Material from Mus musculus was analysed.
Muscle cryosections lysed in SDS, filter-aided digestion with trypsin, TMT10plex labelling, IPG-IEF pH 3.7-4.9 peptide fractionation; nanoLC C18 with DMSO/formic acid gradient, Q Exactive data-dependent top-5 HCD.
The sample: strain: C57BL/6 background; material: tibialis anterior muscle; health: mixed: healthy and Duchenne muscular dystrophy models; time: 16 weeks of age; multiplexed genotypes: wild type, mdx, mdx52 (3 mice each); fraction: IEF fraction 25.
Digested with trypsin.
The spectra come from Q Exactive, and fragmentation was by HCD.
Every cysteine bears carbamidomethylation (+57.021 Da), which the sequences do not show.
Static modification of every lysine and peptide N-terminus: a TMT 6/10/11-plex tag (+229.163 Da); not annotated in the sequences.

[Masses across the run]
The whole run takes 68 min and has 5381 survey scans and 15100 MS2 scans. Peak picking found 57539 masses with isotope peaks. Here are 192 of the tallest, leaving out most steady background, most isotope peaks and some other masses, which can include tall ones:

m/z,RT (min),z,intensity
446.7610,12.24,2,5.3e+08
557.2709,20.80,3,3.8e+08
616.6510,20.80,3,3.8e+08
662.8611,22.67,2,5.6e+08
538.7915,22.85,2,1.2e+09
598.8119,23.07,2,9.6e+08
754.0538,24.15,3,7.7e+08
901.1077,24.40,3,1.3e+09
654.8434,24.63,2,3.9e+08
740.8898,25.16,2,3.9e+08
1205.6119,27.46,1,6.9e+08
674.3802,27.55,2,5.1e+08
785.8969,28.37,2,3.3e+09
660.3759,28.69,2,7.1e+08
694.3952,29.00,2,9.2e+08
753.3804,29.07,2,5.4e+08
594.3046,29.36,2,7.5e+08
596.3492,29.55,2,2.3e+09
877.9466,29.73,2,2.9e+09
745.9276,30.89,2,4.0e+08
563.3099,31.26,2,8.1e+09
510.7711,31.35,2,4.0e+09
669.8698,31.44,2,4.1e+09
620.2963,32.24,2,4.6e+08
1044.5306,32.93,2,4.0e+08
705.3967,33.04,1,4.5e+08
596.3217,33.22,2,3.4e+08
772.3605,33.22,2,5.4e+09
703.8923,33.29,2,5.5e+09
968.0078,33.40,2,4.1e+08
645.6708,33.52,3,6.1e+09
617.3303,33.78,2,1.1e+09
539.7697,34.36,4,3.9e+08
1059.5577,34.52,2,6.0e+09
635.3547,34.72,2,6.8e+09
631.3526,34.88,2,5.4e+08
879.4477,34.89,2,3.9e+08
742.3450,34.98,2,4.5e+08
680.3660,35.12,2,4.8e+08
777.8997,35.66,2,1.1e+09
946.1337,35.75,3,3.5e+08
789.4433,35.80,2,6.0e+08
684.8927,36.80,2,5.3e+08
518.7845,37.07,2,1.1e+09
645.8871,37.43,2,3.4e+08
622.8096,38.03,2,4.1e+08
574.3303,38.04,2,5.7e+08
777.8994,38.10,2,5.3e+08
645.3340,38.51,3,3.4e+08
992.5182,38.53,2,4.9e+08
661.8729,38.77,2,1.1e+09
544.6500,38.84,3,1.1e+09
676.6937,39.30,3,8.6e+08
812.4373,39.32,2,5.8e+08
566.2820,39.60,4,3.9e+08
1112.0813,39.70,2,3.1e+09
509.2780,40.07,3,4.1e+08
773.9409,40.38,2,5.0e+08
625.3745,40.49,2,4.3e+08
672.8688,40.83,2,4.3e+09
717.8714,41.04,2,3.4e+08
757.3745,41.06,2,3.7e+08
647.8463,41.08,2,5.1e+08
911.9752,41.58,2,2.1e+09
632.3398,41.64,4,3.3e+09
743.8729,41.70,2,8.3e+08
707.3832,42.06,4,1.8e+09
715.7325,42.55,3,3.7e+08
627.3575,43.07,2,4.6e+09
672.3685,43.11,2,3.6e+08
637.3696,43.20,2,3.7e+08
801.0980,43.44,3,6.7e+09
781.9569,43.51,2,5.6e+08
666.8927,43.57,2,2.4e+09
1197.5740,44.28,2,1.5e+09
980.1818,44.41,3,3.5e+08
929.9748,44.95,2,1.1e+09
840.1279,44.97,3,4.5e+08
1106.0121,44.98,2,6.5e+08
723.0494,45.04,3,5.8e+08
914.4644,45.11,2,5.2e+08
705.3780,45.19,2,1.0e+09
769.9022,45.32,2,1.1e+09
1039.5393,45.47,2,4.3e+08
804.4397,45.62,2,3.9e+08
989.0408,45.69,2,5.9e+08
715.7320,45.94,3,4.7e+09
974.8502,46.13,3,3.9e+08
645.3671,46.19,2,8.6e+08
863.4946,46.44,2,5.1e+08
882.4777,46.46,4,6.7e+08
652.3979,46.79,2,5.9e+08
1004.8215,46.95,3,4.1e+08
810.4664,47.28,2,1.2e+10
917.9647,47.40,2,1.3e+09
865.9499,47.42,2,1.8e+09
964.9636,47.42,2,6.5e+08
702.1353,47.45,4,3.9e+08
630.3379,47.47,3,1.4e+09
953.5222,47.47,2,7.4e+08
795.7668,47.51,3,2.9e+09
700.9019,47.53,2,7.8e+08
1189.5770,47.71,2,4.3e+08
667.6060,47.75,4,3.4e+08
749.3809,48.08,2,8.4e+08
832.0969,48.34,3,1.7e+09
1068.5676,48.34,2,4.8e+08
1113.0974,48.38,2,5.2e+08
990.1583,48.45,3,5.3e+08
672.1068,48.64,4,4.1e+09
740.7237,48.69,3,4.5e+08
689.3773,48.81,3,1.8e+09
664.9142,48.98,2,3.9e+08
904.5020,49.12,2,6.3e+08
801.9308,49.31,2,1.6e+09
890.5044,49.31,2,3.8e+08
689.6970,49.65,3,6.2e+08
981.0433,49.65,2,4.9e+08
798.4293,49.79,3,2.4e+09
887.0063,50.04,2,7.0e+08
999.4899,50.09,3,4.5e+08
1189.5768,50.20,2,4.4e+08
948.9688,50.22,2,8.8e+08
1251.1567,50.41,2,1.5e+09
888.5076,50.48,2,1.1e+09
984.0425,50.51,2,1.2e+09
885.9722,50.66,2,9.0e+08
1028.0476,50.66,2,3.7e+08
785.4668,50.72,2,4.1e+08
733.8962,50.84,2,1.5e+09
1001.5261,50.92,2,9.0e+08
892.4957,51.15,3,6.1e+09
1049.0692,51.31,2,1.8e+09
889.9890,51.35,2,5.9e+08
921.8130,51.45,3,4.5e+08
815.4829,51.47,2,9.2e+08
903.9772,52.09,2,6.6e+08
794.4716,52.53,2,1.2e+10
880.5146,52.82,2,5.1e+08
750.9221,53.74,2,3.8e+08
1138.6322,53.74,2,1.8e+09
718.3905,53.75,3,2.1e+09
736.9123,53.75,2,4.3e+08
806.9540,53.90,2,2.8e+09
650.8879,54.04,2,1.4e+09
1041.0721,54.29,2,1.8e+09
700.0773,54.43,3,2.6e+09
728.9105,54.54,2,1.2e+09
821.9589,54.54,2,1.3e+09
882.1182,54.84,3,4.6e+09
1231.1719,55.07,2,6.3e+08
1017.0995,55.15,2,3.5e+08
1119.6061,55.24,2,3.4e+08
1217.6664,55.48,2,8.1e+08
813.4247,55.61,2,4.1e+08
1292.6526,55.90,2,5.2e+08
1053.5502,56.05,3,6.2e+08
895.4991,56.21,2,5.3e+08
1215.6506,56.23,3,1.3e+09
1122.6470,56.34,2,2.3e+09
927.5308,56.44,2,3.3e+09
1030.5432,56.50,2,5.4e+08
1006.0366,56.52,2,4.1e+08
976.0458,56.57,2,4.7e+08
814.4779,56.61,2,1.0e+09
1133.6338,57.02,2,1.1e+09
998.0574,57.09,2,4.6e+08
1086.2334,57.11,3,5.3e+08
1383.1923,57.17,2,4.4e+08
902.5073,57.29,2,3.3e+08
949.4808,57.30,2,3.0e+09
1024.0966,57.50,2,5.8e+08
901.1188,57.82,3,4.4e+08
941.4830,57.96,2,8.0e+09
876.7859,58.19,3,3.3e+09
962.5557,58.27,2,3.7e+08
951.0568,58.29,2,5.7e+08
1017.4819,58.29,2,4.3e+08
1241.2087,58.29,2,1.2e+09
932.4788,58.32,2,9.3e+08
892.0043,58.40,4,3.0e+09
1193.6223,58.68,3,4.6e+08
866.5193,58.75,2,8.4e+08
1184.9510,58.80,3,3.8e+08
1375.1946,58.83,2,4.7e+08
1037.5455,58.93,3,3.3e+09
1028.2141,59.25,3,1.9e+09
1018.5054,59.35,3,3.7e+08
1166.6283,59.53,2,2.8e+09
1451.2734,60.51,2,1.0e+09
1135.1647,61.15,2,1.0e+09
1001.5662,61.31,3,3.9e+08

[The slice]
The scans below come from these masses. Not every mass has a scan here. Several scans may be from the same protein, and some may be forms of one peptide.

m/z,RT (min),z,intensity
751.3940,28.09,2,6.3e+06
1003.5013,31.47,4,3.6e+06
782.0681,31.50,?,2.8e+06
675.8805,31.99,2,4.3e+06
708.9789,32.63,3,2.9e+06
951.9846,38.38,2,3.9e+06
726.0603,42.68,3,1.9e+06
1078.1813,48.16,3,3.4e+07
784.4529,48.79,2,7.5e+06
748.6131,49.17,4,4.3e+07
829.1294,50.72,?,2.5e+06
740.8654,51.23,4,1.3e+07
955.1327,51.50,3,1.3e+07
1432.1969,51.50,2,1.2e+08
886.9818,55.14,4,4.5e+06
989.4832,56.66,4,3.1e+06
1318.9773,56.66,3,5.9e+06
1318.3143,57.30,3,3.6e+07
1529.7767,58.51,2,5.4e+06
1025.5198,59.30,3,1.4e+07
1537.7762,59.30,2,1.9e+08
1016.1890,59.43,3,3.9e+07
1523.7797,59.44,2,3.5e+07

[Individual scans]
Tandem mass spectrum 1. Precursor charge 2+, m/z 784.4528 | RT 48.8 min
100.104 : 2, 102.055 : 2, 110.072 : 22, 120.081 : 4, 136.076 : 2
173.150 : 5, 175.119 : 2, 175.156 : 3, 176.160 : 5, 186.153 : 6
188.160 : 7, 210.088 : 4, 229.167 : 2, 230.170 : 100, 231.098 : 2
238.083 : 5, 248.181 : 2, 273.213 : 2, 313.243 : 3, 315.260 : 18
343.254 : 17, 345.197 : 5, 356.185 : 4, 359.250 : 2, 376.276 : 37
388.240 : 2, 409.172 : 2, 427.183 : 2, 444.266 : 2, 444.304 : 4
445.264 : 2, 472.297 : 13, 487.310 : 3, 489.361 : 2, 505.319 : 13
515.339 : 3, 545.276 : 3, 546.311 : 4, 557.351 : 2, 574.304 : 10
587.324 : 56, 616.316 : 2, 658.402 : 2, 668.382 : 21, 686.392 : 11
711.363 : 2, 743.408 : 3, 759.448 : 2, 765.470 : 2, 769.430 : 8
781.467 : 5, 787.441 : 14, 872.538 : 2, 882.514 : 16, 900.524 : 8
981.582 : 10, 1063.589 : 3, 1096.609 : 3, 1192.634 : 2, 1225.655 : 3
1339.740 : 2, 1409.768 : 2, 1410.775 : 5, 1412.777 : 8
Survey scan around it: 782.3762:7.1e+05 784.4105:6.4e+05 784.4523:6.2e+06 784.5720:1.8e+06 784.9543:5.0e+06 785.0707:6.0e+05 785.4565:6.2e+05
Leading candidate: IEDVTIYEK - confident
Protein: Titin (Ttn, A2ASS6)
Labelled peaks:
| m/z | ion |
|---|---|
| 230.17 | whole tag |
| 587.32 | b3 |
| 376.28 | y1 |
| 668.38 | y3 |
| 315.26 | a1 |
| 343.25 | b1 |
| 882.51 | y5 |
| 787.44 | b5 |
| 505.32 | y2 |
| 472.30 | b2 |
| 686.39 | b4 |
| 981.58 | y6 |
| 769.43 | b5-H2O |
| 900.52 | b6 |
| 781.47 | y4 |
| 444.30 | a2 |
| 1063.59 | b7 |
| 1225.66 | y8 |
| 1096.61 | y7 |
| 487.31 | y2-H2O |
| 1192.63 | b8 |
| 136.08 | imm(Y) |
| 658.40 | a4 |
| 759.45 | a5 |
| 102.06 | imm(E) |
| 359.25 | y1-NH3 |

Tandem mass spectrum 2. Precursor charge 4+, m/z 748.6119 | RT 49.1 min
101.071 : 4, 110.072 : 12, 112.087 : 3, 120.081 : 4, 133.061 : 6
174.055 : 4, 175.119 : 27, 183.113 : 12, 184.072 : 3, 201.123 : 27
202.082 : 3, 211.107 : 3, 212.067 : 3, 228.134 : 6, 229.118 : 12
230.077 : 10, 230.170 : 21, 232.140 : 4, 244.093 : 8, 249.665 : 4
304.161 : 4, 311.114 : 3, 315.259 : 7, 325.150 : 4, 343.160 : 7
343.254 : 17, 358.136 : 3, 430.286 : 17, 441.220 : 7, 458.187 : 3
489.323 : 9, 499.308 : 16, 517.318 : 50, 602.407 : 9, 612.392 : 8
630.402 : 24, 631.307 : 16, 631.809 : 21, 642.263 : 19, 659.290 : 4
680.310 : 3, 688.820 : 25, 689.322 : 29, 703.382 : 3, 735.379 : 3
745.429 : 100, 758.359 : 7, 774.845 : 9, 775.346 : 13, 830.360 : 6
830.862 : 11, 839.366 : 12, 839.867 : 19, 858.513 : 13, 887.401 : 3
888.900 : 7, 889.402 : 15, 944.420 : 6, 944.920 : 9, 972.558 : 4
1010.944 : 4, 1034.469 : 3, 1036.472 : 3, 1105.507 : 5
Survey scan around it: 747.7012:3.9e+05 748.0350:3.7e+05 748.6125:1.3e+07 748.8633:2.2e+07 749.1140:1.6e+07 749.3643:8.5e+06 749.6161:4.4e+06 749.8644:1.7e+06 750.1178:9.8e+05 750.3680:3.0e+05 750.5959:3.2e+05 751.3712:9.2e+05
Leading candidate: LSSIDLNDQVEGDDRAFEVW(+31.99)HER - fairly confident
Protein: Obscurin (Obscn, A2AAJ9)
Labelled peaks:
| m/z | ion |
|---|---|
| 745.43 | b5 |
| 517.32 | b3 |
| 689.32 | y10++ isotope |
| 201.12 | SI internal |
| 175.12 | y1 |
| 688.82 | y10++ |
| 630.40 | b4 |
| 230.17 | whole tag |
| 631.81 | y9++ isotope |
| 642.26 | y4-NH3 |
| 839.87 | y13++ isotope |
| 343.25 | b1 |
| 430.29 | b2 |
| 631.31 | y9++ |
| 499.31 | b3-H2O |
| 889.40 | y14++ isotope |
| 775.35 | y12++ isotope |
| 858.51 | b6 |
| 839.37 | y13++ |
| 229.12 | ID internal |
| 110.07 | imm(H) |
| 183.11 | SI-H2O internal |
| 830.86 | y13-H2O++ isotope |
| 230.08 | ND internal |
| 602.41 | a4 |
| 489.32 | a3 |
| 944.92 | y15-NH3++ isotope |
| 774.85 | y12++ |
| 612.39 | b4-H2O |
| 244.09 | DQ internal |
| 888.90 | y14++ |
| 441.22 | y3 |
| 758.36 | y5 |
| 343.16 | DLN internal |
| 315.26 | a1 |
| 830.36 | y13-H2O++ |
| 228.13 | LN internal |
| 944.42 | y15-NH3++ |
| 1105.51 | y8 |
| 304.16 | y2 |
| 101.07 | imm(Q) |
| 659.29 | y4 |
| 120.08 | imm(F) |
| 972.56 | b7 |
| 112.09 | imm(R-NH3) |
| 358.14 | NDQ internal |
| 680.31 | y10-NH3++ |
| 1034.47 | y7 |
| 887.40 | y6 |
| 458.19 | DLND internal |
| 202.08 | ND-CO internal |

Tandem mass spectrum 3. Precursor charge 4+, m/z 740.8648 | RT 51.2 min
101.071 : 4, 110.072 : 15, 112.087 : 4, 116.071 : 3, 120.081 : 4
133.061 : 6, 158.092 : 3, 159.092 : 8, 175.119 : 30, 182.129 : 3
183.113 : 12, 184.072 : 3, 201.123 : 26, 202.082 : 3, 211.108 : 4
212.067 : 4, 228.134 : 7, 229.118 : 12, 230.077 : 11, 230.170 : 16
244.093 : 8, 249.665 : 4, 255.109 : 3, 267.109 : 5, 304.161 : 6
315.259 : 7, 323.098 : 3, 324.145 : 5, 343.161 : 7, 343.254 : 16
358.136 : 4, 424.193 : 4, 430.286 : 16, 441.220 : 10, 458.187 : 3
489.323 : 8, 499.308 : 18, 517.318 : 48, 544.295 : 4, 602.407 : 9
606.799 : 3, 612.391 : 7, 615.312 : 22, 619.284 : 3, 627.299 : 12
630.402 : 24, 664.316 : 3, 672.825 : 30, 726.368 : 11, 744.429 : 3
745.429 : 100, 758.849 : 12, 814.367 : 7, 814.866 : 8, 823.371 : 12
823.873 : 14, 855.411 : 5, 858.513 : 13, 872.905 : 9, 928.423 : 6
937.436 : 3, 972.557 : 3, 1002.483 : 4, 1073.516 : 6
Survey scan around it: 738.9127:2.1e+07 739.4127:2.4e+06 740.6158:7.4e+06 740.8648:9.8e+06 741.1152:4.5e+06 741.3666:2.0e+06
Leading candidate: LSSIDLNDQVEGDDRAFEVWHER isolated at M+1 - fairly confident / LSSIDLNDQ(+0.98)VEGDDRAFEVWHER - doubtful
Protein: Obscurin (Obscn, A2AAJ9)
Labelled peaks (best match):
| m/z | ion |
|---|---|
| 745.43 | b5 |
| 517.32 | b3 |
| 672.83 | y10++ |
| 175.12 | y1 |
| 201.12 | SI internal |
| 630.40 | b4 |
| 615.31 | y9++ |
| 499.31 | b3-H2O |
| 343.25 | b1 |
| 430.29 | b2 |
| 230.17 | whole tag |
| 110.07 | imm(H) |
| 823.87 | y13++ isotope |
| 858.51 | b6 |
| 229.12 | ID internal |
| 183.11 | SI-H2O internal |
| 627.30 | y4 |
| 823.37 | y13++ |
| 758.85 | y12++ |
| 230.08 | ND internal |
| 726.37 | y5 |
| 441.22 | y3 |
| 872.91 | y14++ |
| 602.41 | a4 |
| 159.09 | imm(W) |
| 244.09 | DQ internal |
| 489.32 | a3 |
| 814.87 | y13-H2O++ isotope |
| 228.13 | LN internal |
| 612.39 | b4-H2O |
| 343.16 | DLN internal |
| 814.37 | y13-H2O++ |
| 315.26 | a1 |
| 1073.52 | y8 |
| 928.42 | y15-NH3++ |
| 304.16 | y2 |
| 324.15 | WH internal |
| 267.11 | HE internal |
| 855.41 | y6 |
| 101.07 | imm(Q) |
| 1002.48 | y7 |
| 424.19 | y3-NH3 |
| 358.14 | NDQ internal |
| 120.08 | imm(F) |
| 112.09 | imm(R-NH3) |
| 202.08 | ND-CO internal |
| 664.32 | y10-NH3++ |
| 606.80 | y9-NH3++ |
| 158.09 | y1-NH3 |
| 972.56 | b7 |
| 458.19 | DLND internal |

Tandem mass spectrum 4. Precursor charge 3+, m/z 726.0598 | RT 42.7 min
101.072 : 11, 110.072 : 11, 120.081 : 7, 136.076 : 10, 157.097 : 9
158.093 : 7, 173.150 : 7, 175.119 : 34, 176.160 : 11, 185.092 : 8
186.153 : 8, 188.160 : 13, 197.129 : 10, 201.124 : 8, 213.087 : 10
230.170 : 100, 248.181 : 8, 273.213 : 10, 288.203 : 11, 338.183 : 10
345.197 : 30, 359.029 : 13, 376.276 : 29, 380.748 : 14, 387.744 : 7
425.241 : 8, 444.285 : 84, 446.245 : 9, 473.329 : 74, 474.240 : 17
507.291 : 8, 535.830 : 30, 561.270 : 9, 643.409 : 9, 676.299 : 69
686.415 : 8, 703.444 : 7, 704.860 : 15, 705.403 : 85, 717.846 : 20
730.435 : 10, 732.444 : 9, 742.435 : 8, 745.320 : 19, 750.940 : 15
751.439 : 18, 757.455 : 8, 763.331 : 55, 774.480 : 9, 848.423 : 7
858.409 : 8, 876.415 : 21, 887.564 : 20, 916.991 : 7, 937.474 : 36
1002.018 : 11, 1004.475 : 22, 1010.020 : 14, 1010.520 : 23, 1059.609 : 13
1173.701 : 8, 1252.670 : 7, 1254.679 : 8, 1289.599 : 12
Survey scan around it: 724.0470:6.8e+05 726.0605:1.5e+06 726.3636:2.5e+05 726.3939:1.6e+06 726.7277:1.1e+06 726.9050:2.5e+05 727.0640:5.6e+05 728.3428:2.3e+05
Leading candidate: DESN(+0.98)SIQLGDLAGNKR - confident
Protein: Microtubule-associated protein (Map4, A0A0G2JFH2)
Labelled peaks:
| m/z | ion |
|---|---|
| 230.17 | whole tag |
| 444.29 | y6++ |
| 676.30 | b4 |
| 763.33 | b5 |
| 175.12 | y1 |
| 345.20 | b1 |
| 1004.48 | b7 |
| 876.42 | b6 |
| 887.56 | y6 |
| 745.32 | b5-H2O |
| 751.44 | y12++ isotope |
| 474.24 | b2 |
| 750.94 | y12++ |
| 1059.61 | y8 |
| 1289.60 | b10 |
| 101.07 | imm(Q) |
| 561.27 | b3 |
| 446.25 | a2 |
| 774.48 | y5 |
| 757.46 | y5-NH3 |
| 686.42 | y4-NH3 |
| 858.41 | b6-H2O |
| 201.12 | SI internal |
| 848.42 | a6 |
| 387.74 | y5++ |
| 158.09 | y1-NH3 |
| 703.44 | y4 |

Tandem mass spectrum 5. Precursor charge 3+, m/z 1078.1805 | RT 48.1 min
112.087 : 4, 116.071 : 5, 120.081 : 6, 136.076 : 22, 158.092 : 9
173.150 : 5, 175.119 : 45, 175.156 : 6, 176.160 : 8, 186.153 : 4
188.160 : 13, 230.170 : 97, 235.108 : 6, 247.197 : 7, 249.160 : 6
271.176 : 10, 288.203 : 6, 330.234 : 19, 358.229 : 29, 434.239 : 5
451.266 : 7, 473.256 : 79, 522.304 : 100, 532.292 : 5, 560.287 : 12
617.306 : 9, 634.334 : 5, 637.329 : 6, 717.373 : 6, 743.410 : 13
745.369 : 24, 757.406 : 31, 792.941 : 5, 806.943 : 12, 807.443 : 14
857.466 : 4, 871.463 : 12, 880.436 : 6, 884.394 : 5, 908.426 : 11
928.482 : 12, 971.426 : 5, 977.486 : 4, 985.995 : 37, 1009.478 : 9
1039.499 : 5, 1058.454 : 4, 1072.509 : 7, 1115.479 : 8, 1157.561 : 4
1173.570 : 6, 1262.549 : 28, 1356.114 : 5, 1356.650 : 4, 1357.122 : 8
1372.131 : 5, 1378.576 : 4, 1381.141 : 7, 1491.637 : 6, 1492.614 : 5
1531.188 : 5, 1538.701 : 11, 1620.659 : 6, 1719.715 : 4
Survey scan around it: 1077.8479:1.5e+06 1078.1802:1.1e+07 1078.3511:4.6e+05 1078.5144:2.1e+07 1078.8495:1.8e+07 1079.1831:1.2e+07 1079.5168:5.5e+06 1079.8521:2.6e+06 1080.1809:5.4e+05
Leading candidate: QDSGQYTFKVENDFGSSSCDAYLR - confident
Protein: Titin (Ttn, A2ASS6)
Labelled peaks:
| m/z | ion |
|---|---|
| 522.30 | y4 |
| 230.17 | whole tag |
| 473.26 | b2 |
| 175.12 | y1 |
| 986.00 | b13++ |
| 757.41 | b9++ |
| 358.23 | b1 |
| 1262.55 | y11 |
| 745.37 | b5 |
| 136.08 | imm(Y) |
| 330.23 | a1 |
| 807.44 | b10++ isotope |
| 928.48 | b12++ |
| 871.46 | b11++ |
| 560.29 | b3 |
| 806.94 | b10++ |
| 908.43 | b6 |
| 271.18 | y2-NH3 |
| 158.09 | y1-NH3 |
| 617.31 | b4 |
| 1009.48 | b7 |
| 1115.48 | y10 |
| 451.27 | y3 |
| 1072.51 | precursor-NH3+++ |
| 120.08 | imm(F) |
| 1620.66 | y14 |
| 880.44 | a6 |
| 235.11 | AY internal |
| 288.20 | y2 |
| 637.33 | y5 |
| 717.37 | a5 |
| 1356.11 | b20++ |
| 884.39 | y7 |
| 971.43 | y8 |
| 532.29 | a3 |
| 1372.13 | y22-NH3++ |
| 434.24 | y3-NH3 |
| 1719.72 | y15 |
| 1058.45 | y9 |
| 977.49 | b13-NH3++ |
| 112.09 | imm(R-NH3) |

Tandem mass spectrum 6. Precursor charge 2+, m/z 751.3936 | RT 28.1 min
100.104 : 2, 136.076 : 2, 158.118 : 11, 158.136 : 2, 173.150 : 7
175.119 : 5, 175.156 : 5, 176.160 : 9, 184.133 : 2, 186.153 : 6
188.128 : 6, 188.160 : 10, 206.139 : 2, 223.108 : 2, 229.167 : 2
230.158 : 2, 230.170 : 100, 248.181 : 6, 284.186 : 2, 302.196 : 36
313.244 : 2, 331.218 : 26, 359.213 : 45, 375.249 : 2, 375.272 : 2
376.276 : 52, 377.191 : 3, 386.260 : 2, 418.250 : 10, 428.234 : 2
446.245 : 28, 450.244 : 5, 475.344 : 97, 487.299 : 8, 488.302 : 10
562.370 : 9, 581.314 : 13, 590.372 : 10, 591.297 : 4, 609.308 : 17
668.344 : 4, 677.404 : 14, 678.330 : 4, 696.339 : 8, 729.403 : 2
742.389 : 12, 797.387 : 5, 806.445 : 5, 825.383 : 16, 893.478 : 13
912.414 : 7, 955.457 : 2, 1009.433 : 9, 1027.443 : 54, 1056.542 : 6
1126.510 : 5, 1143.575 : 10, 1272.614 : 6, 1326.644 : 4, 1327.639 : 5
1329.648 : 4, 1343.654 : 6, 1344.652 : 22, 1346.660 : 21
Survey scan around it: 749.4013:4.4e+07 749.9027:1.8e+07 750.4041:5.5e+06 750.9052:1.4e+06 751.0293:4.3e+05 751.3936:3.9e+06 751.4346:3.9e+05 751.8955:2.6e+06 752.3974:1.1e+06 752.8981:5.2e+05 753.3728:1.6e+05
Leading candidate: ESYSESDVK - confident
Protein: Obscurin (Obscn, A2AAJ9)
Labelled peaks:
| m/z | ion |
|---|---|
| 230.17 | whole tag |
| 475.34 | y2 |
| 1027.44 | b7 |
| 376.28 | y1 |
| 359.21 | b1 |
| 446.25 | b2 |
| 331.22 | a1 |
| 609.31 | b3 |
| 825.38 | b5 |
| 677.40 | y4 |
| 581.31 | a3 |
| 893.48 | y6 |
| 742.39 | precursor-H2O++ |
| 590.37 | y3 |
| 1143.58 | y8 |
| 418.25 | a2 |
| 1009.43 | b7-H2O |
| 696.34 | b4 |
| 912.41 | b6 |
| 1056.54 | y7 |
| 806.45 | y5 |
| 1126.51 | b8 |
| 797.39 | a5 |
| 678.33 | b4-H2O |
| 668.34 | a4 |
| 591.30 | b3-H2O |
| 428.23 | b2-H2O |
| 136.08 | imm(Y) |

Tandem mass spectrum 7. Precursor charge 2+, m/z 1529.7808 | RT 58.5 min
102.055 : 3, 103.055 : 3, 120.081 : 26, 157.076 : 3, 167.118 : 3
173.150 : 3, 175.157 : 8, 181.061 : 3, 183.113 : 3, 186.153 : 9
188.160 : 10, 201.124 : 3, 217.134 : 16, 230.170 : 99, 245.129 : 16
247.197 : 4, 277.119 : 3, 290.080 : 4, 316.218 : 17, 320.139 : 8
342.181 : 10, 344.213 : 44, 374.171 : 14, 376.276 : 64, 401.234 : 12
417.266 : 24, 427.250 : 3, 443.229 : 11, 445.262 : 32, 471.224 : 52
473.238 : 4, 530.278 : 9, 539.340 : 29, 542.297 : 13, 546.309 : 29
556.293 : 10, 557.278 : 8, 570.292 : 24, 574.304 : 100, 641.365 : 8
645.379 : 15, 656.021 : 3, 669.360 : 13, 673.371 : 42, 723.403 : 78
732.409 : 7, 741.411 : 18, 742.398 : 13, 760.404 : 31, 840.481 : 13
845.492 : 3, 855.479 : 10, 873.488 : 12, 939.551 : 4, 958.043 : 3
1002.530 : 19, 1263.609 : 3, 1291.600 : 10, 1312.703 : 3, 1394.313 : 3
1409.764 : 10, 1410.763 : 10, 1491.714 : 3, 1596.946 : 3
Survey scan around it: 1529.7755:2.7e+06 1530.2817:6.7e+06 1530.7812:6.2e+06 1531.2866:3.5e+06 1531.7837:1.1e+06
Leading candidate: NTEVSLECELSGTPPFEVVW(+15.99)YK - fairly confident
Protein: Titin (Ttn, A2ASS6)
Labelled peaks:
| m/z | ion |
|---|---|
| 574.30 | b3 |
| 230.17 | whole tag |
| 723.40 | y3-H2O |
| 376.28 | y1 |
| 471.22 | PPFE internal |
| 344.21 | b1 |
| 673.37 | b4 |
| 445.26 | b2 |
| 760.40 | b5 |
| 539.34 | y2 |
| 546.31 | a3 |
| 120.08 | imm(F) |
| 570.29 | PPFEV internal |
| 417.27 | a2 |
| 1002.53 | b7 |
| 741.41 | y3 |
| 316.22 | a1 |
| 217.13 | PF-CO internal |
| 245.13 | PF internal |
| 645.38 | a4 |
| 374.17 | PFE internal |
| 742.40 | b5-H2O |
| 840.48 | y4 |
| 669.36 | PPFEVV internal |
| 873.49 | b6 |
| 443.23 | TPPF internal |
| 1410.76 | y9 isotope |
| 1291.60 | b9 |
| 855.48 | b6-H2O |
| 556.29 | b3-H2O |
| 1409.76 | y9 |
| 342.18 | PPF internal |
| 557.28 | b3-NH3 |
| 732.41 | a5 |
| 290.08 | EC internal |
| 473.24 | PFEV internal |
| 939.55 | y5 |
| 183.11 | SL-H2O internal |
| 845.49 | a6 |
| 1312.70 | y8 |
| 1491.71 | b11 |
| 201.12 | SL internal |
| 427.25 | b2-H2O |
| 277.12 | FE internal |
| 102.06 | imm(E) |
| 1263.61 | a9 |

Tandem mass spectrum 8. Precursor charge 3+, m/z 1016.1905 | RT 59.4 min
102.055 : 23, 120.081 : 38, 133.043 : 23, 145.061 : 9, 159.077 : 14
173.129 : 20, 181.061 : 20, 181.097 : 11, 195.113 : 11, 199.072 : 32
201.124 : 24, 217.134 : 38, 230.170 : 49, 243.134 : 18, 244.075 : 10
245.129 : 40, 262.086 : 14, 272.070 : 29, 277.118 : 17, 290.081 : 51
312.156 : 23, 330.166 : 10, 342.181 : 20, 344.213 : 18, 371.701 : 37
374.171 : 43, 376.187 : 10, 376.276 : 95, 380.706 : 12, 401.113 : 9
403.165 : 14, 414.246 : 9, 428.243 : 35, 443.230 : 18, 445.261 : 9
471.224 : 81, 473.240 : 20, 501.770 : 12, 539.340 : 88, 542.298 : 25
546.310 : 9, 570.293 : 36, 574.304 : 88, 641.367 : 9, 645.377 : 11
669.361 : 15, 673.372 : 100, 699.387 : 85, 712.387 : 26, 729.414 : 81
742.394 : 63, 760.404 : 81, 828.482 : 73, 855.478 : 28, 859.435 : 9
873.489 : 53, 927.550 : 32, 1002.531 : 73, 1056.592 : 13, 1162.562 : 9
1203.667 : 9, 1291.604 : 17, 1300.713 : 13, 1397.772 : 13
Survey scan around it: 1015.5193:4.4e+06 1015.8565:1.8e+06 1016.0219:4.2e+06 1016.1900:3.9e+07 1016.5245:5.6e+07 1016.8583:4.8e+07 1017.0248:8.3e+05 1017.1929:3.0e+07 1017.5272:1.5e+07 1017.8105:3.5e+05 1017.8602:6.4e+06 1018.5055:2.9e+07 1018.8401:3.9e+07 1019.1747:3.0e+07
Relative to scan 7, this peptide measures about 12.00 Da lighter. Shared peaks include that scan's b3, b4, b5, b6, b7, b9, y1 and y2. Moved by the same mass: scan 7's y3 to 729.41, y4 to 828.48, y5 to 927.55, y8 to 1300.71, y9 to 1397.77.
Leading candidate: NTEVSLECELSGTPPFEVVW(+3.99)YK - fairly confident
Protein: Titin (Ttn, A2ASS6)
Labelled peaks:
| m/z | ion |
|---|---|
| 673.37 | b4 |
| 376.28 | y1 |
| 539.34 | y2 |
| 574.30 | b3 |
| 699.39 | y9++ |
| 729.41 | y3 |
| 760.40 | b5 |
| 471.22 | PPFE internal |
| 1002.53 | b7 |
| 828.48 | y4 |
| 742.39 | b5-H2O |
| 873.49 | b6 |
| 290.08 | EC internal |
| 230.17 | whole tag |
| 374.17 | PFE internal |
| 245.13 | PF internal |
| 120.08 | imm(F) |
| 217.13 | PF-CO internal |
| 570.29 | PPFEV internal |
| 927.55 | y5 |
| 272.07 | EC-H2O internal |
| 855.48 | b6-H2O |
| 712.39 | y3-NH3 |
| 201.12 | SL internal |
| 102.06 | imm(E) |
| 312.16 | TEV-H2O internal |
| 133.04 | imm(C(cam)) |
| 342.18 | PPF internal |
| 173.13 | SL-CO internal |
| 473.24 | PFEV internal |
| 344.21 | b1 |
| 243.13 | LE internal |
| 443.23 | TPPF internal |
| 277.12 | FE internal |
| 1291.60 | b9 |
| 669.36 | PPFEVV internal |
| 159.08 | GT internal |
| 262.09 | EC-CO internal |
| 403.17 | LEC internal |
| 1397.77 | y9 |
| 1300.71 | y8 |
| 1056.59 | y6 |
| 195.11 | PP internal |
| 645.38 | a4 |
| 330.17 | TEV internal |
| 376.19 | FEV internal |
| 445.26 | b2 |
| 145.06 | SG internal |
| 1162.56 | b8 |
| 1203.67 | y7 |
| 546.31 | a3 |

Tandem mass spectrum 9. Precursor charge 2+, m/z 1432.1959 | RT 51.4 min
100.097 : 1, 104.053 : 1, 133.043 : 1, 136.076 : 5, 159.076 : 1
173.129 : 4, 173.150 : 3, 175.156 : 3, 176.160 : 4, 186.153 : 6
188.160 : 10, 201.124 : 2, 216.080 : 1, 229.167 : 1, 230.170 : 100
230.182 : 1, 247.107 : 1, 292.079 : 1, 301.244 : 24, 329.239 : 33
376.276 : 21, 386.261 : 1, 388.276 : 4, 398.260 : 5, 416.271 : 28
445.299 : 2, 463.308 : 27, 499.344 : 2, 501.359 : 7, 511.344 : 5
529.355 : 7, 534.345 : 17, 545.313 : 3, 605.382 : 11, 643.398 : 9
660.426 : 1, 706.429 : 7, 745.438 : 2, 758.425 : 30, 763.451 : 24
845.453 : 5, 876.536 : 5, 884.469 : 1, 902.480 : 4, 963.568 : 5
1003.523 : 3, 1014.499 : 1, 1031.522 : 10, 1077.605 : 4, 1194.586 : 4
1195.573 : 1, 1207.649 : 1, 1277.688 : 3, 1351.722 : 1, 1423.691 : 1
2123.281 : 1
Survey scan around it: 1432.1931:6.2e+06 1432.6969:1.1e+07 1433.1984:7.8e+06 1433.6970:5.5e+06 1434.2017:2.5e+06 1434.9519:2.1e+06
Leading candidate: VSINDSGEYTCMAENSIGTAASK - confident
Protein: Titin (Ttn, A2ASS6)
Labelled peaks:
| m/z | ion |
|---|---|
| 230.17 | whole tag |
| 329.24 | b1 |
| 758.43 | b5 |
| 416.27 | b2 |
| 463.31 | y2 |
| 301.24 | a1 |
| 763.45 | y6 |
| 376.28 | y1 |
| 534.35 | y3 |
| 605.38 | y4 |
| 1031.52 | b8 |
| 643.40 | b4 |
| 501.36 | a3 |
| 529.36 | b3 |
| 706.43 | y5 |
| 963.57 | y8 |
| 876.54 | y7 |
| 136.08 | imm(Y) |
| 398.26 | b2-H2O |
| 511.34 | b3-H2O |
| 845.45 | b6 |
| 388.28 | a2 |
| 1194.59 | b9 |
| 173.13 | SI-CO internal |
| 902.48 | b7 |
| 1077.61 | y9 |
| 1003.52 | a8 |
| 1277.69 | y11 |
| 445.30 | y2-H2O |
| 745.44 | y6-H2O |
| 201.12 | SI internal |
| 292.08 | CM internal |
| 1423.69 | precursor-NH3++ |
| 133.04 | imm(C(cam)) |
| 884.47 | b7-H2O |
| 159.08 | GT internal |
| 104.05 | imm(M) |
| 1014.50 | b8-NH3 |

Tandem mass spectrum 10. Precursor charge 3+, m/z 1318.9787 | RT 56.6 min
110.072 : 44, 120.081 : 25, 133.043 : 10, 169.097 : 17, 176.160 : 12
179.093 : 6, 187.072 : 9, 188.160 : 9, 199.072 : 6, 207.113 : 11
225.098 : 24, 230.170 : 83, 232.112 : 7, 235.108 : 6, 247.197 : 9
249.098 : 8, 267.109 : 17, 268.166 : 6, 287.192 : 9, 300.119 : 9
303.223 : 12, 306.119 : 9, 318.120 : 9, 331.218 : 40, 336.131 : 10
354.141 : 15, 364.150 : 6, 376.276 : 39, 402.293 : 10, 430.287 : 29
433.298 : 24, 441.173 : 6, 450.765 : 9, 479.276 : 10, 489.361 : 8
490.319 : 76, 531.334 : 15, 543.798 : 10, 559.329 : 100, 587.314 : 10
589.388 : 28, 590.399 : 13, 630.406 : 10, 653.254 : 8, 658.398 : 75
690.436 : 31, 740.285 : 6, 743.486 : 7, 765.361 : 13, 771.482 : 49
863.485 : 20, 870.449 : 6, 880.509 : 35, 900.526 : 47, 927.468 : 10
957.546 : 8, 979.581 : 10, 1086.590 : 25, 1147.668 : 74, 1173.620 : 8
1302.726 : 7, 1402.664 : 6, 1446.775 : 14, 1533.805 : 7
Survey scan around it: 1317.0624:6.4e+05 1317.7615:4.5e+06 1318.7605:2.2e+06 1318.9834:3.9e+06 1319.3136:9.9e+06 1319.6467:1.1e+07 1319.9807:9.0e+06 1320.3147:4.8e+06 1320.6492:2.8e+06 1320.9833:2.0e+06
Leading candidate: TVEVLEGESCSFECVLSHESPSDPAVW(+3.99)TVGGK - fairly confident
Protein: Obscurin (Obscn, A2AAJ9)
Labelled peaks:
| m/z | ion |
|---|---|
| 559.33 | b3 |
| 230.17 | whole tag |
| 490.32 | y3 |
| 658.40 | b4 |
| 1147.67 | y9 |
| 771.48 | b5 |
| 900.53 | b6 |
| 110.07 | imm(H) |
| 331.22 | b1 |
| 376.28 | y1 |
| 880.51 | y6 |
| 690.44 | y5 |
| 430.29 | b2 |
| 589.39 | y4 |
| 120.08 | imm(F) |
| 1086.59 | b8 |
| 225.10 | SH internal |
| 433.30 | y2 |
| 863.49 | y6-NH3 |
| 267.11 | HE internal |
| 169.10 | PA internal |
| 354.14 | SHE internal |
| 531.33 | a3 |
| 1446.78 | y12 |
| 303.22 | a1 |
| 207.11 | SF-CO internal |
| 979.58 | y7 |
| 336.13 | SHE-H2O internal |
| 630.41 | a4 |
| 402.29 | a2 |
| 133.04 | imm(C(cam)) |
| 300.12 | PSD internal |
| 187.07 | EG internal |
| 249.10 | HE-H2O internal |
| 957.55 | b7 |
| 1173.62 | b9 |
| 1533.81 | y13 |
| 743.49 | a5 |
| 1402.66 | b11-H2O |
| 235.11 | SF internal |
| 441.17 | SHES internal |
| 364.15 | SFE internal |
| 268.17 | PAV internal |

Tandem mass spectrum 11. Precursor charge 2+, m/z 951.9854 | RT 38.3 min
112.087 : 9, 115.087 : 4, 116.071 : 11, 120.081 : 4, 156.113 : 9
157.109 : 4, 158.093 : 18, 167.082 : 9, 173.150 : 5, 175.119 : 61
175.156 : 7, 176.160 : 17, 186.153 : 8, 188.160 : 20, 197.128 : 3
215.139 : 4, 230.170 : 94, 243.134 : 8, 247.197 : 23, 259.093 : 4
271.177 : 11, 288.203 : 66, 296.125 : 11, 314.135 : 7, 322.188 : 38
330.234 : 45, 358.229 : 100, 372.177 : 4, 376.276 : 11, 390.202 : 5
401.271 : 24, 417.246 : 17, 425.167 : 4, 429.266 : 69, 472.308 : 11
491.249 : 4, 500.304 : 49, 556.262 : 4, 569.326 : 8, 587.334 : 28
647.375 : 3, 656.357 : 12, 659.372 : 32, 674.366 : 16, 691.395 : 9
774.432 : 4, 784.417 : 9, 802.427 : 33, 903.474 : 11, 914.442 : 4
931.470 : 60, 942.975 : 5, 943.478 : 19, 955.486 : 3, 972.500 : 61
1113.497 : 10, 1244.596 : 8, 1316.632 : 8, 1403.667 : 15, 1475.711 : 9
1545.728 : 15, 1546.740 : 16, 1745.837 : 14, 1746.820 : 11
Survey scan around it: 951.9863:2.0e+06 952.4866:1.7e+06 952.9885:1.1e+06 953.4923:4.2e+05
Leading candidate: QAASSQEPSELEELR - confident
Protein: Nuclear mitotic apparatus protein 1 (Numa1, E9Q7G0)
Labelled peaks:
| m/z | ion |
|---|---|
| 358.23 | b1 |
| 230.17 | whole tag |
| 429.27 | b2 |
| 288.20 | y2 |
| 175.12 | y1 |
| 972.50 | y8 |
| 931.47 | b7 |
| 500.30 | b3 |
| 330.23 | a1 |
| 802.43 | b6 |
| 659.37 | y5 |
| 587.33 | b4 |
| 401.27 | a2 |
| 943.48 | precursor-NH3++ |
| 158.09 | y1-NH3 |
| 417.25 | y3 |
| 1546.74 | y14 isotope |
| 674.37 | b5 |
| 1545.73 | y14 |
| 1403.67 | y12 |
| 656.36 | b5-H2O |
| 903.47 | a7 |
| 296.13 | EPS-H2O internal |
| 271.18 | y2-NH3 |
| 472.31 | a3 |
| 784.42 | b6-H2O |
| 112.09 | imm(R-NH3) |
| 1316.63 | y11 |
| 1244.60 | b10 |
| 243.13 | EL internal |
| 569.33 | b4-H2O |
| 314.14 | EPS internal |
| 942.98 | precursor-H2O++ |
| 157.11 | y1-H2O |
| 215.14 | EL-CO internal |
| 556.26 | PSELE internal |
| 914.44 | b7-NH3 |
| 259.09 | EE internal |
| 774.43 | a6 |
| 372.18 | ELE internal |

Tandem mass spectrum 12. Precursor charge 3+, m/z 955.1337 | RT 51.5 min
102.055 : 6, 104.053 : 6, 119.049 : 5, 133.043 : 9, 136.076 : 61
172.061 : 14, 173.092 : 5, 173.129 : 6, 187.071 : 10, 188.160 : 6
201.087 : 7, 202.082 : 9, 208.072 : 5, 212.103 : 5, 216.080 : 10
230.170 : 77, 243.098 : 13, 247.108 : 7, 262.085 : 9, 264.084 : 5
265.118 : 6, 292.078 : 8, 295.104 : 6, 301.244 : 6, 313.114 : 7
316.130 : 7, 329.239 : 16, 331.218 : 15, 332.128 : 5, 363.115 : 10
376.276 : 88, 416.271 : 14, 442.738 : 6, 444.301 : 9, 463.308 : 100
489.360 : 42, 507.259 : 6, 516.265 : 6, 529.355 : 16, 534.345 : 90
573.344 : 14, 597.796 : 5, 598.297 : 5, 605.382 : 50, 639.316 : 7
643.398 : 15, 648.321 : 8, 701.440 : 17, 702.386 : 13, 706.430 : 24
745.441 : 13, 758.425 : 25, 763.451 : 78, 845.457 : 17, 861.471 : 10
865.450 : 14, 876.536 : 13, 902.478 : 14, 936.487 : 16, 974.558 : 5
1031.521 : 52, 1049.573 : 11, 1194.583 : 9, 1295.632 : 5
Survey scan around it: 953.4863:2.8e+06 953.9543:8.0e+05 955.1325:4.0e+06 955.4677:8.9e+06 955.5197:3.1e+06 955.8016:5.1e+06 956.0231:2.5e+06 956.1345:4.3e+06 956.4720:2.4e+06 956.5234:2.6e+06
The same neutral mass as scan 9, at another charge and at about the same time. Shared peaks include that scan's b9, y1, y2, y3, y4, y5, y6 and y7.
Leading candidate: VSINDSGEYTCMAENSIGTAASK - confident
Protein: Titin (Ttn, A2ASS6)
Labelled peaks:
| m/z | ion |
|---|---|
| 463.31 | y2 |
| 534.35 | y3 |
| 376.28 | y1 |
| 763.45 | y6 |
| 230.17 | whole tag |
| 136.08 | imm(Y) |
| 1031.52 | b8 |
| 605.38 | y4 |
| 758.43 | b5 |
| 706.43 | y5 |
| 845.46 | b6 |
| 329.24 | b1 |
| 529.36 | b3 |
| 643.40 | b4 |
| 416.27 | b2 |
| 902.48 | b7 |
| 876.54 | y7 |
| 745.44 | y6-H2O |
| 363.12 | CMA internal |
| 187.07 | GE internal |
| 133.04 | imm(C(cam)) |
| 202.08 | NS internal |
| 1194.58 | b9 |
| 262.09 | TC internal |
| 292.08 | CM internal |
| 201.09 | AE internal |
| 247.11 | YT-H2O internal |
| 301.24 | a1 |
| 102.06 | imm(E) |
| 265.12 | YT internal |
| 104.05 | imm(M) |
| 1295.63 | b10 |
| 264.08 | CM-CO internal |
| 173.09 | TA internal |
| 332.13 | MAE internal |
Probably mixed in: TIEEYAICPDLK [z=2] - b2 444.30, y2 489.36, b3 573.34, y4 701.44, b4 702.39, y5 861.47, b5 865.45, b6 936.49, y6 974.56, b7 1049.57

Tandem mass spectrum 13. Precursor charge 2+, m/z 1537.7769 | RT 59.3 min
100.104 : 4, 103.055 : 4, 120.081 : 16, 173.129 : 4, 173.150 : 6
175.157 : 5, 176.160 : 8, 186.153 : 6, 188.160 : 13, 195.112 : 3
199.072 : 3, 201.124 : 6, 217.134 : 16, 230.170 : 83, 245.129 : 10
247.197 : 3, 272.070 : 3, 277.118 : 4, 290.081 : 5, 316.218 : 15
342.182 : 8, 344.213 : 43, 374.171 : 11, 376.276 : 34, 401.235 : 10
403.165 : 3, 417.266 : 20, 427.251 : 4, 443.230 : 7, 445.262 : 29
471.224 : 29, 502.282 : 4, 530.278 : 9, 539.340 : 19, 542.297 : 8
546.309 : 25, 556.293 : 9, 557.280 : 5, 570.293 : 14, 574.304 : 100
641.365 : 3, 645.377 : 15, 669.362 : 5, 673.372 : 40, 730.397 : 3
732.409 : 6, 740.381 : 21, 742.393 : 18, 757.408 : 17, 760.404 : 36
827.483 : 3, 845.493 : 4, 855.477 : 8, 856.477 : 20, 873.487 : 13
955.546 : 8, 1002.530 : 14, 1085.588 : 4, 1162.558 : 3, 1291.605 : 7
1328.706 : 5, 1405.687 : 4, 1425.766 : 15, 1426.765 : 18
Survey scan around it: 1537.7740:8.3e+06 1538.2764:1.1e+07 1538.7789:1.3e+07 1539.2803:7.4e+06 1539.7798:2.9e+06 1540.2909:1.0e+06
Compared with scan 7, the neutral mass is about 15.99 Da heavier. Shared peaks include scan 7's b3, b4, b5, b6, b7, b9, y1 and y2. Moved by the same mass: scan 7's y3 to 757.41, y4 to 856.48, y5 to 955.55, y8 to 1328.71, y9 to 1425.77.
Leading candidate: NTEVSLECELSGTPPFEVVW(+31.99)YK - fairly confident
Protein: Titin (Ttn, A2ASS6)
Labelled peaks:
| m/z | ion |
|---|---|
| 574.30 | b3 |
| 230.17 | whole tag |
| 344.21 | b1 |
| 673.37 | b4 |
| 760.40 | b5 |
| 376.28 | y1 |
| 471.22 | PPFE internal |
| 445.26 | b2 |
| 546.31 | a3 |
| 740.38 | y3-NH3 |
| 417.27 | a2 |
| 856.48 | y4 |
| 539.34 | y2 |
| 742.39 | b5-H2O |
| 1426.77 | y9 isotope |
| 757.41 | y3 |
| 217.13 | PF-CO internal |
| 120.08 | imm(F) |
| 645.38 | a4 |
| 316.22 | a1 |
| 1425.77 | y9 |
| 570.29 | PPFEV internal |
| 1002.53 | b7 |
| 873.49 | b6 |
| 374.17 | PFE internal |
| 245.13 | PF internal |
| 556.29 | b3-H2O |
| 955.55 | y5 |
| 855.48 | b6-H2O |
| 342.18 | PPF internal |
| 443.23 | TPPF internal |
| 1291.61 | b9 |
| 201.12 | SL internal |
| 732.41 | a5 |
| 669.36 | PPFEVV internal |
| 1328.71 | y8 |
| 290.08 | EC internal |
| 557.28 | b3-NH3 |
| 173.13 | SL-CO internal |
| 427.25 | b2-H2O |
| 845.49 | a6 |
| 277.12 | FE internal |
| 1162.56 | b8 |
| 195.11 | PP internal |
| 403.17 | LEC internal |
| 272.07 | EC-H2O internal |

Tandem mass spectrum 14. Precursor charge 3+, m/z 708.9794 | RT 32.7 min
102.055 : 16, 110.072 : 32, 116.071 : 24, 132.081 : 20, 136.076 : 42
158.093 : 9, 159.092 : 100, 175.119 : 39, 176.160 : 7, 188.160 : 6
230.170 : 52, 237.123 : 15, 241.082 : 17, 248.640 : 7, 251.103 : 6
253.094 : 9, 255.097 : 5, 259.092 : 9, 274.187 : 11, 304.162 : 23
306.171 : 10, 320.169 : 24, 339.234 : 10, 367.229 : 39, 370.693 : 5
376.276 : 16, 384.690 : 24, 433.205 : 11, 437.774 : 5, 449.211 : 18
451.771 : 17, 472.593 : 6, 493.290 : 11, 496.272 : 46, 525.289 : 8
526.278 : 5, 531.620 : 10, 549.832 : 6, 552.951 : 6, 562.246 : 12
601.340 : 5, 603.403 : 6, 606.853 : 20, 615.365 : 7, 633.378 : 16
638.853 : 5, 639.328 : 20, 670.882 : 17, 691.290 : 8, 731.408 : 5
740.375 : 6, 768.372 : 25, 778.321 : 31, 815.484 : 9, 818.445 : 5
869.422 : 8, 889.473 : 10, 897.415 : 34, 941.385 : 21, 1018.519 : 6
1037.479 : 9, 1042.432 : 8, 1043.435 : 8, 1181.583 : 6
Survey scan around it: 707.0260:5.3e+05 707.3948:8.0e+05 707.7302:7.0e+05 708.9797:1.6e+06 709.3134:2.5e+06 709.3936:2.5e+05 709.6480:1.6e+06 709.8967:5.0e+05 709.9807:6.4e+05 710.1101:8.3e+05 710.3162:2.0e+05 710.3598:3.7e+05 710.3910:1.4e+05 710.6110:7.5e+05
Leading candidate: HEE(+14.02)EEWTYSEEEER - fairly confident
Protein: Titin (Ttn, A2ASS6)
Labelled peaks:
| m/z | ion |
|---|---|
| 159.09 | imm(W) |
| 230.17 | whole tag |
| 496.27 | b2 |
| 136.08 | imm(Y) |
| 175.12 | y1 |
| 367.23 | b1 |
| 897.42 | b5 |
| 110.07 | imm(H) |
| 778.32 | y6 |
| 768.37 | b4 |
| 320.17 | b3++ |
| 384.69 | b4++ |
| 304.16 | y2 |
| 941.39 | y7 |
| 639.33 | b3 |
| 449.21 | b5++ |
| 241.08 | EE-H2O internal |
| 102.06 | imm(E) |
| 562.25 | y4 |
| 433.21 | y3 |
| 339.23 | a1 |
| 158.09 | y1-NH3 |
| 259.09 | EE internal |
| 869.42 | a5 |
| 1043.44 | y8 isotope |
| 691.29 | y5 |
| 1042.43 | y8 |
| 248.64 | b2++ |
| 251.10 | YS internal |
| 740.38 | a4 |

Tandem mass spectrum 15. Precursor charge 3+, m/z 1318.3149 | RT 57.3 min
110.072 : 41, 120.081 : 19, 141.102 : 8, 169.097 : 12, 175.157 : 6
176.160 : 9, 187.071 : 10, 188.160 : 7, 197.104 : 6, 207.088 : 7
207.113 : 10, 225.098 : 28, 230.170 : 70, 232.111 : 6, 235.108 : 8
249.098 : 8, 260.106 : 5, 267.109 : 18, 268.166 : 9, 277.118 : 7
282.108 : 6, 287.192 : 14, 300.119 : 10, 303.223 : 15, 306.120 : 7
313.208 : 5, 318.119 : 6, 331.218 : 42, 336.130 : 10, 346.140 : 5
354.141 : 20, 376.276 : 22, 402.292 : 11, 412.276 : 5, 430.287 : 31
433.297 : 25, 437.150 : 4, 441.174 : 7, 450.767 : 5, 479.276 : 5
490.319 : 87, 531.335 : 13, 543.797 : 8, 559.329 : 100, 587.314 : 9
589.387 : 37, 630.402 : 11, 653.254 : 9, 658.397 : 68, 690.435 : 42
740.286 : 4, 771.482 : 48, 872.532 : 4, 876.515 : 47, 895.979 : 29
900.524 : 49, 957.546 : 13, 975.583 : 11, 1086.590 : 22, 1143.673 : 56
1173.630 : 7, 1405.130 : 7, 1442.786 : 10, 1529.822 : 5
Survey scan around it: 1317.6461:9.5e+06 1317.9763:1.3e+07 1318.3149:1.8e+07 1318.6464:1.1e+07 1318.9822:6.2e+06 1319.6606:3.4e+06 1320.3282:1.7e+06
Leading candidate: TVEVLEGESCSFECVLSHESPSDPAVWTVGGK isolated at M+2 - confident
Protein: Obscurin (Obscn, A2AAJ9)
Labelled peaks:
| m/z | ion |
|---|---|
| 559.33 | b3 |
| 490.32 | y3 |
| 230.17 | whole tag |
| 658.40 | b4 |
| 1143.67 | y9 |
| 900.52 | b6 |
| 771.48 | b5 |
| 876.52 | y6 |
| 331.22 | b1 |
| 690.44 | y5 |
| 110.07 | imm(H) |
| 589.39 | y4 |
| 430.29 | b2 |
| 225.10 | SH internal |
| 433.30 | y2 |
| 376.28 | y1 |
| 1086.59 | b8 |
| 354.14 | SHE internal |
| 120.08 | imm(F) |
| 267.11 | HE internal |
| 303.22 | a1 |
| 531.34 | a3 |
| 957.55 | b7 |
| 169.10 | PA internal |
| 402.29 | a2 |
| 630.40 | a4 |
| 975.58 | y7 |
| 336.13 | SHE-H2O internal |
| 300.12 | PSD internal |
| 207.11 | SF-CO internal |
| 187.07 | EG internal |
| 1442.79 | y12 |
| 268.17 | PAV internal |
| 235.11 | SF internal |
| 141.10 | PA-CO internal |
| 249.10 | HE-H2O internal |
| 441.17 | SHES internal |
| 277.12 | FE internal |
| 207.09 | SH-H2O internal |
| 1173.63 | b9 |
| 232.11 | CV-CO internal |
| 197.10 | SH-CO internal |
| 282.11 | PSD-H2O internal |
| 412.28 | b2-H2O |
| 1529.82 | y13 |
| 260.11 | CV internal |
| 872.53 | a6 |
| 437.15 | FEC internal |

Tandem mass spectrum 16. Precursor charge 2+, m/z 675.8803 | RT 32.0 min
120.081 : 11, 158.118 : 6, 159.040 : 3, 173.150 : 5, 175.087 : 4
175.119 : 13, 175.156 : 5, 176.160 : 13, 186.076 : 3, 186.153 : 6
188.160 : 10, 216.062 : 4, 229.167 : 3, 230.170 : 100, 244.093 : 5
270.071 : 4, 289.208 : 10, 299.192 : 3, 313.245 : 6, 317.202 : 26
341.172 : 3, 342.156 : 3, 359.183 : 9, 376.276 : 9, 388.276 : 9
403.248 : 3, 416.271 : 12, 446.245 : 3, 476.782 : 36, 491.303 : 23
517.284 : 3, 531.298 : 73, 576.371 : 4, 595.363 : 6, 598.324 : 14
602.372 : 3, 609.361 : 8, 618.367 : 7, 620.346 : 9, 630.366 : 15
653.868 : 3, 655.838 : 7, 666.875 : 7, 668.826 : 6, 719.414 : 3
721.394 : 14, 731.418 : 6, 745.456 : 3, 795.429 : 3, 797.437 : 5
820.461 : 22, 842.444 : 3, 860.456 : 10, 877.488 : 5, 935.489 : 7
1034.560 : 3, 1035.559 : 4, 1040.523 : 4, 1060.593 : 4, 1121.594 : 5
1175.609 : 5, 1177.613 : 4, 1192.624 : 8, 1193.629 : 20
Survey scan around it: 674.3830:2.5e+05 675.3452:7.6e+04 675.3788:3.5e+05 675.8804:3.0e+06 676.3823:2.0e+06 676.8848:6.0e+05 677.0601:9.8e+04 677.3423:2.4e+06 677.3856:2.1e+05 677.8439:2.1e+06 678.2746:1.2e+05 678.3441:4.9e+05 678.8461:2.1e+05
Leading candidate: SVDVTEKD - confident
Protein: Titin (Ttn, A2ASS6)
Labelled peaks:
| m/z | ion |
|---|---|
| 230.17 | whole tag |
| 531.30 | b3 |
| 317.20 | b1 |
| 491.30 | y2 |
| 820.46 | y5 |
| 630.37 | b4 |
| 721.39 | y4 |
| 416.27 | b2 |
| 289.21 | a1 |
| 860.46 | b6 |
| 620.35 | y3 |
| 388.28 | a2 |
| 609.36 | b7++ |
| 935.49 | y6 |
| 666.88 | precursor-H2O++ |
| 731.42 | b5 |
| 1035.56 | y7 isotope |
| 842.44 | b6-H2O |
| 1034.56 | y7 |
| 602.37 | a4 |

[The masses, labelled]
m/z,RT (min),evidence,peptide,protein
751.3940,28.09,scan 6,ESYSESDVK,Obscn
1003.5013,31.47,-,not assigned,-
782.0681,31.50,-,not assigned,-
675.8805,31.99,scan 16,SVDVTEKD,Ttn
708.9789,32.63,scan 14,HEE(+14.02)EEWTYSEEEER,Ttn
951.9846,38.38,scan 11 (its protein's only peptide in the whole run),QAASSQEPSELEELR,Numa1 (rests on one peptide)
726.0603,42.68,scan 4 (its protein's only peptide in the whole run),DESN(+0.98)SIQLGDLAGNKR,Map4 (rests on one peptide)
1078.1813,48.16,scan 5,QDSGQYTFKVENDFGSSSCDAYLR,Ttn
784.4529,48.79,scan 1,IEDVTIYEK,Ttn
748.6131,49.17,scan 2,LSSIDLNDQVEGDDRAFEVW(+31.99)HER,Obscn
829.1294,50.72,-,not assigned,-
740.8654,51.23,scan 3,LSSIDLNDQVEGDDRAFEVWHER isolated at M+1,Obscn
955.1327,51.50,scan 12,VSINDSGEYTCMAENSIGTAASK,Ttn
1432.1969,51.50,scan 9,VSINDSGEYTCMAENSIGTAASK,Ttn
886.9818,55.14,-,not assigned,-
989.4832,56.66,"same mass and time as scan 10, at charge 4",TVEVLEGESCSFECVLSHESPSDPAVW(+3.99)TVGGK,Obscn
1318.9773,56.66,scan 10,TVEVLEGESCSFECVLSHESPSDPAVW(+3.99)TVGGK,Obscn
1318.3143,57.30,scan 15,TVEVLEGESCSFECVLSHESPSDPAVWTVGGK isolated at M+2,Obscn
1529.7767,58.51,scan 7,NTEVSLECELSGTPPFEVVW(+15.99)YK,Ttn
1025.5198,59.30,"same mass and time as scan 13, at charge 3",NTEVSLECELSGTPPFEVVW(+31.99)YK,Ttn
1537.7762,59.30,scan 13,NTEVSLECELSGTPPFEVVW(+31.99)YK,Ttn
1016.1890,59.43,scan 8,NTEVSLECELSGTPPFEVVW(+3.99)YK,Ttn
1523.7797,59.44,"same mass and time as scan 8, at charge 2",NTEVSLECELSGTPPFEVVW(+3.99)YK,Ttn

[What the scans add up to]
- Scans 1, 5, 7, 8, 9, 12, 13, 14 and 16: 6 peptides of Titin (Ttn, A2ASS6). These scans cover residues 6037-6044, 6094-6117, 6419-6440, 7029-7051, 10369-10382 and 13192-13200 of its 35213 residues.
- Scans 2, 3, 6, 10 and 15: 3 peptides of Obscurin (Obscn, A2AAJ9). These scans cover residues 3176-3207, 6902-6924 and 8679-8687 of its 8886 residues.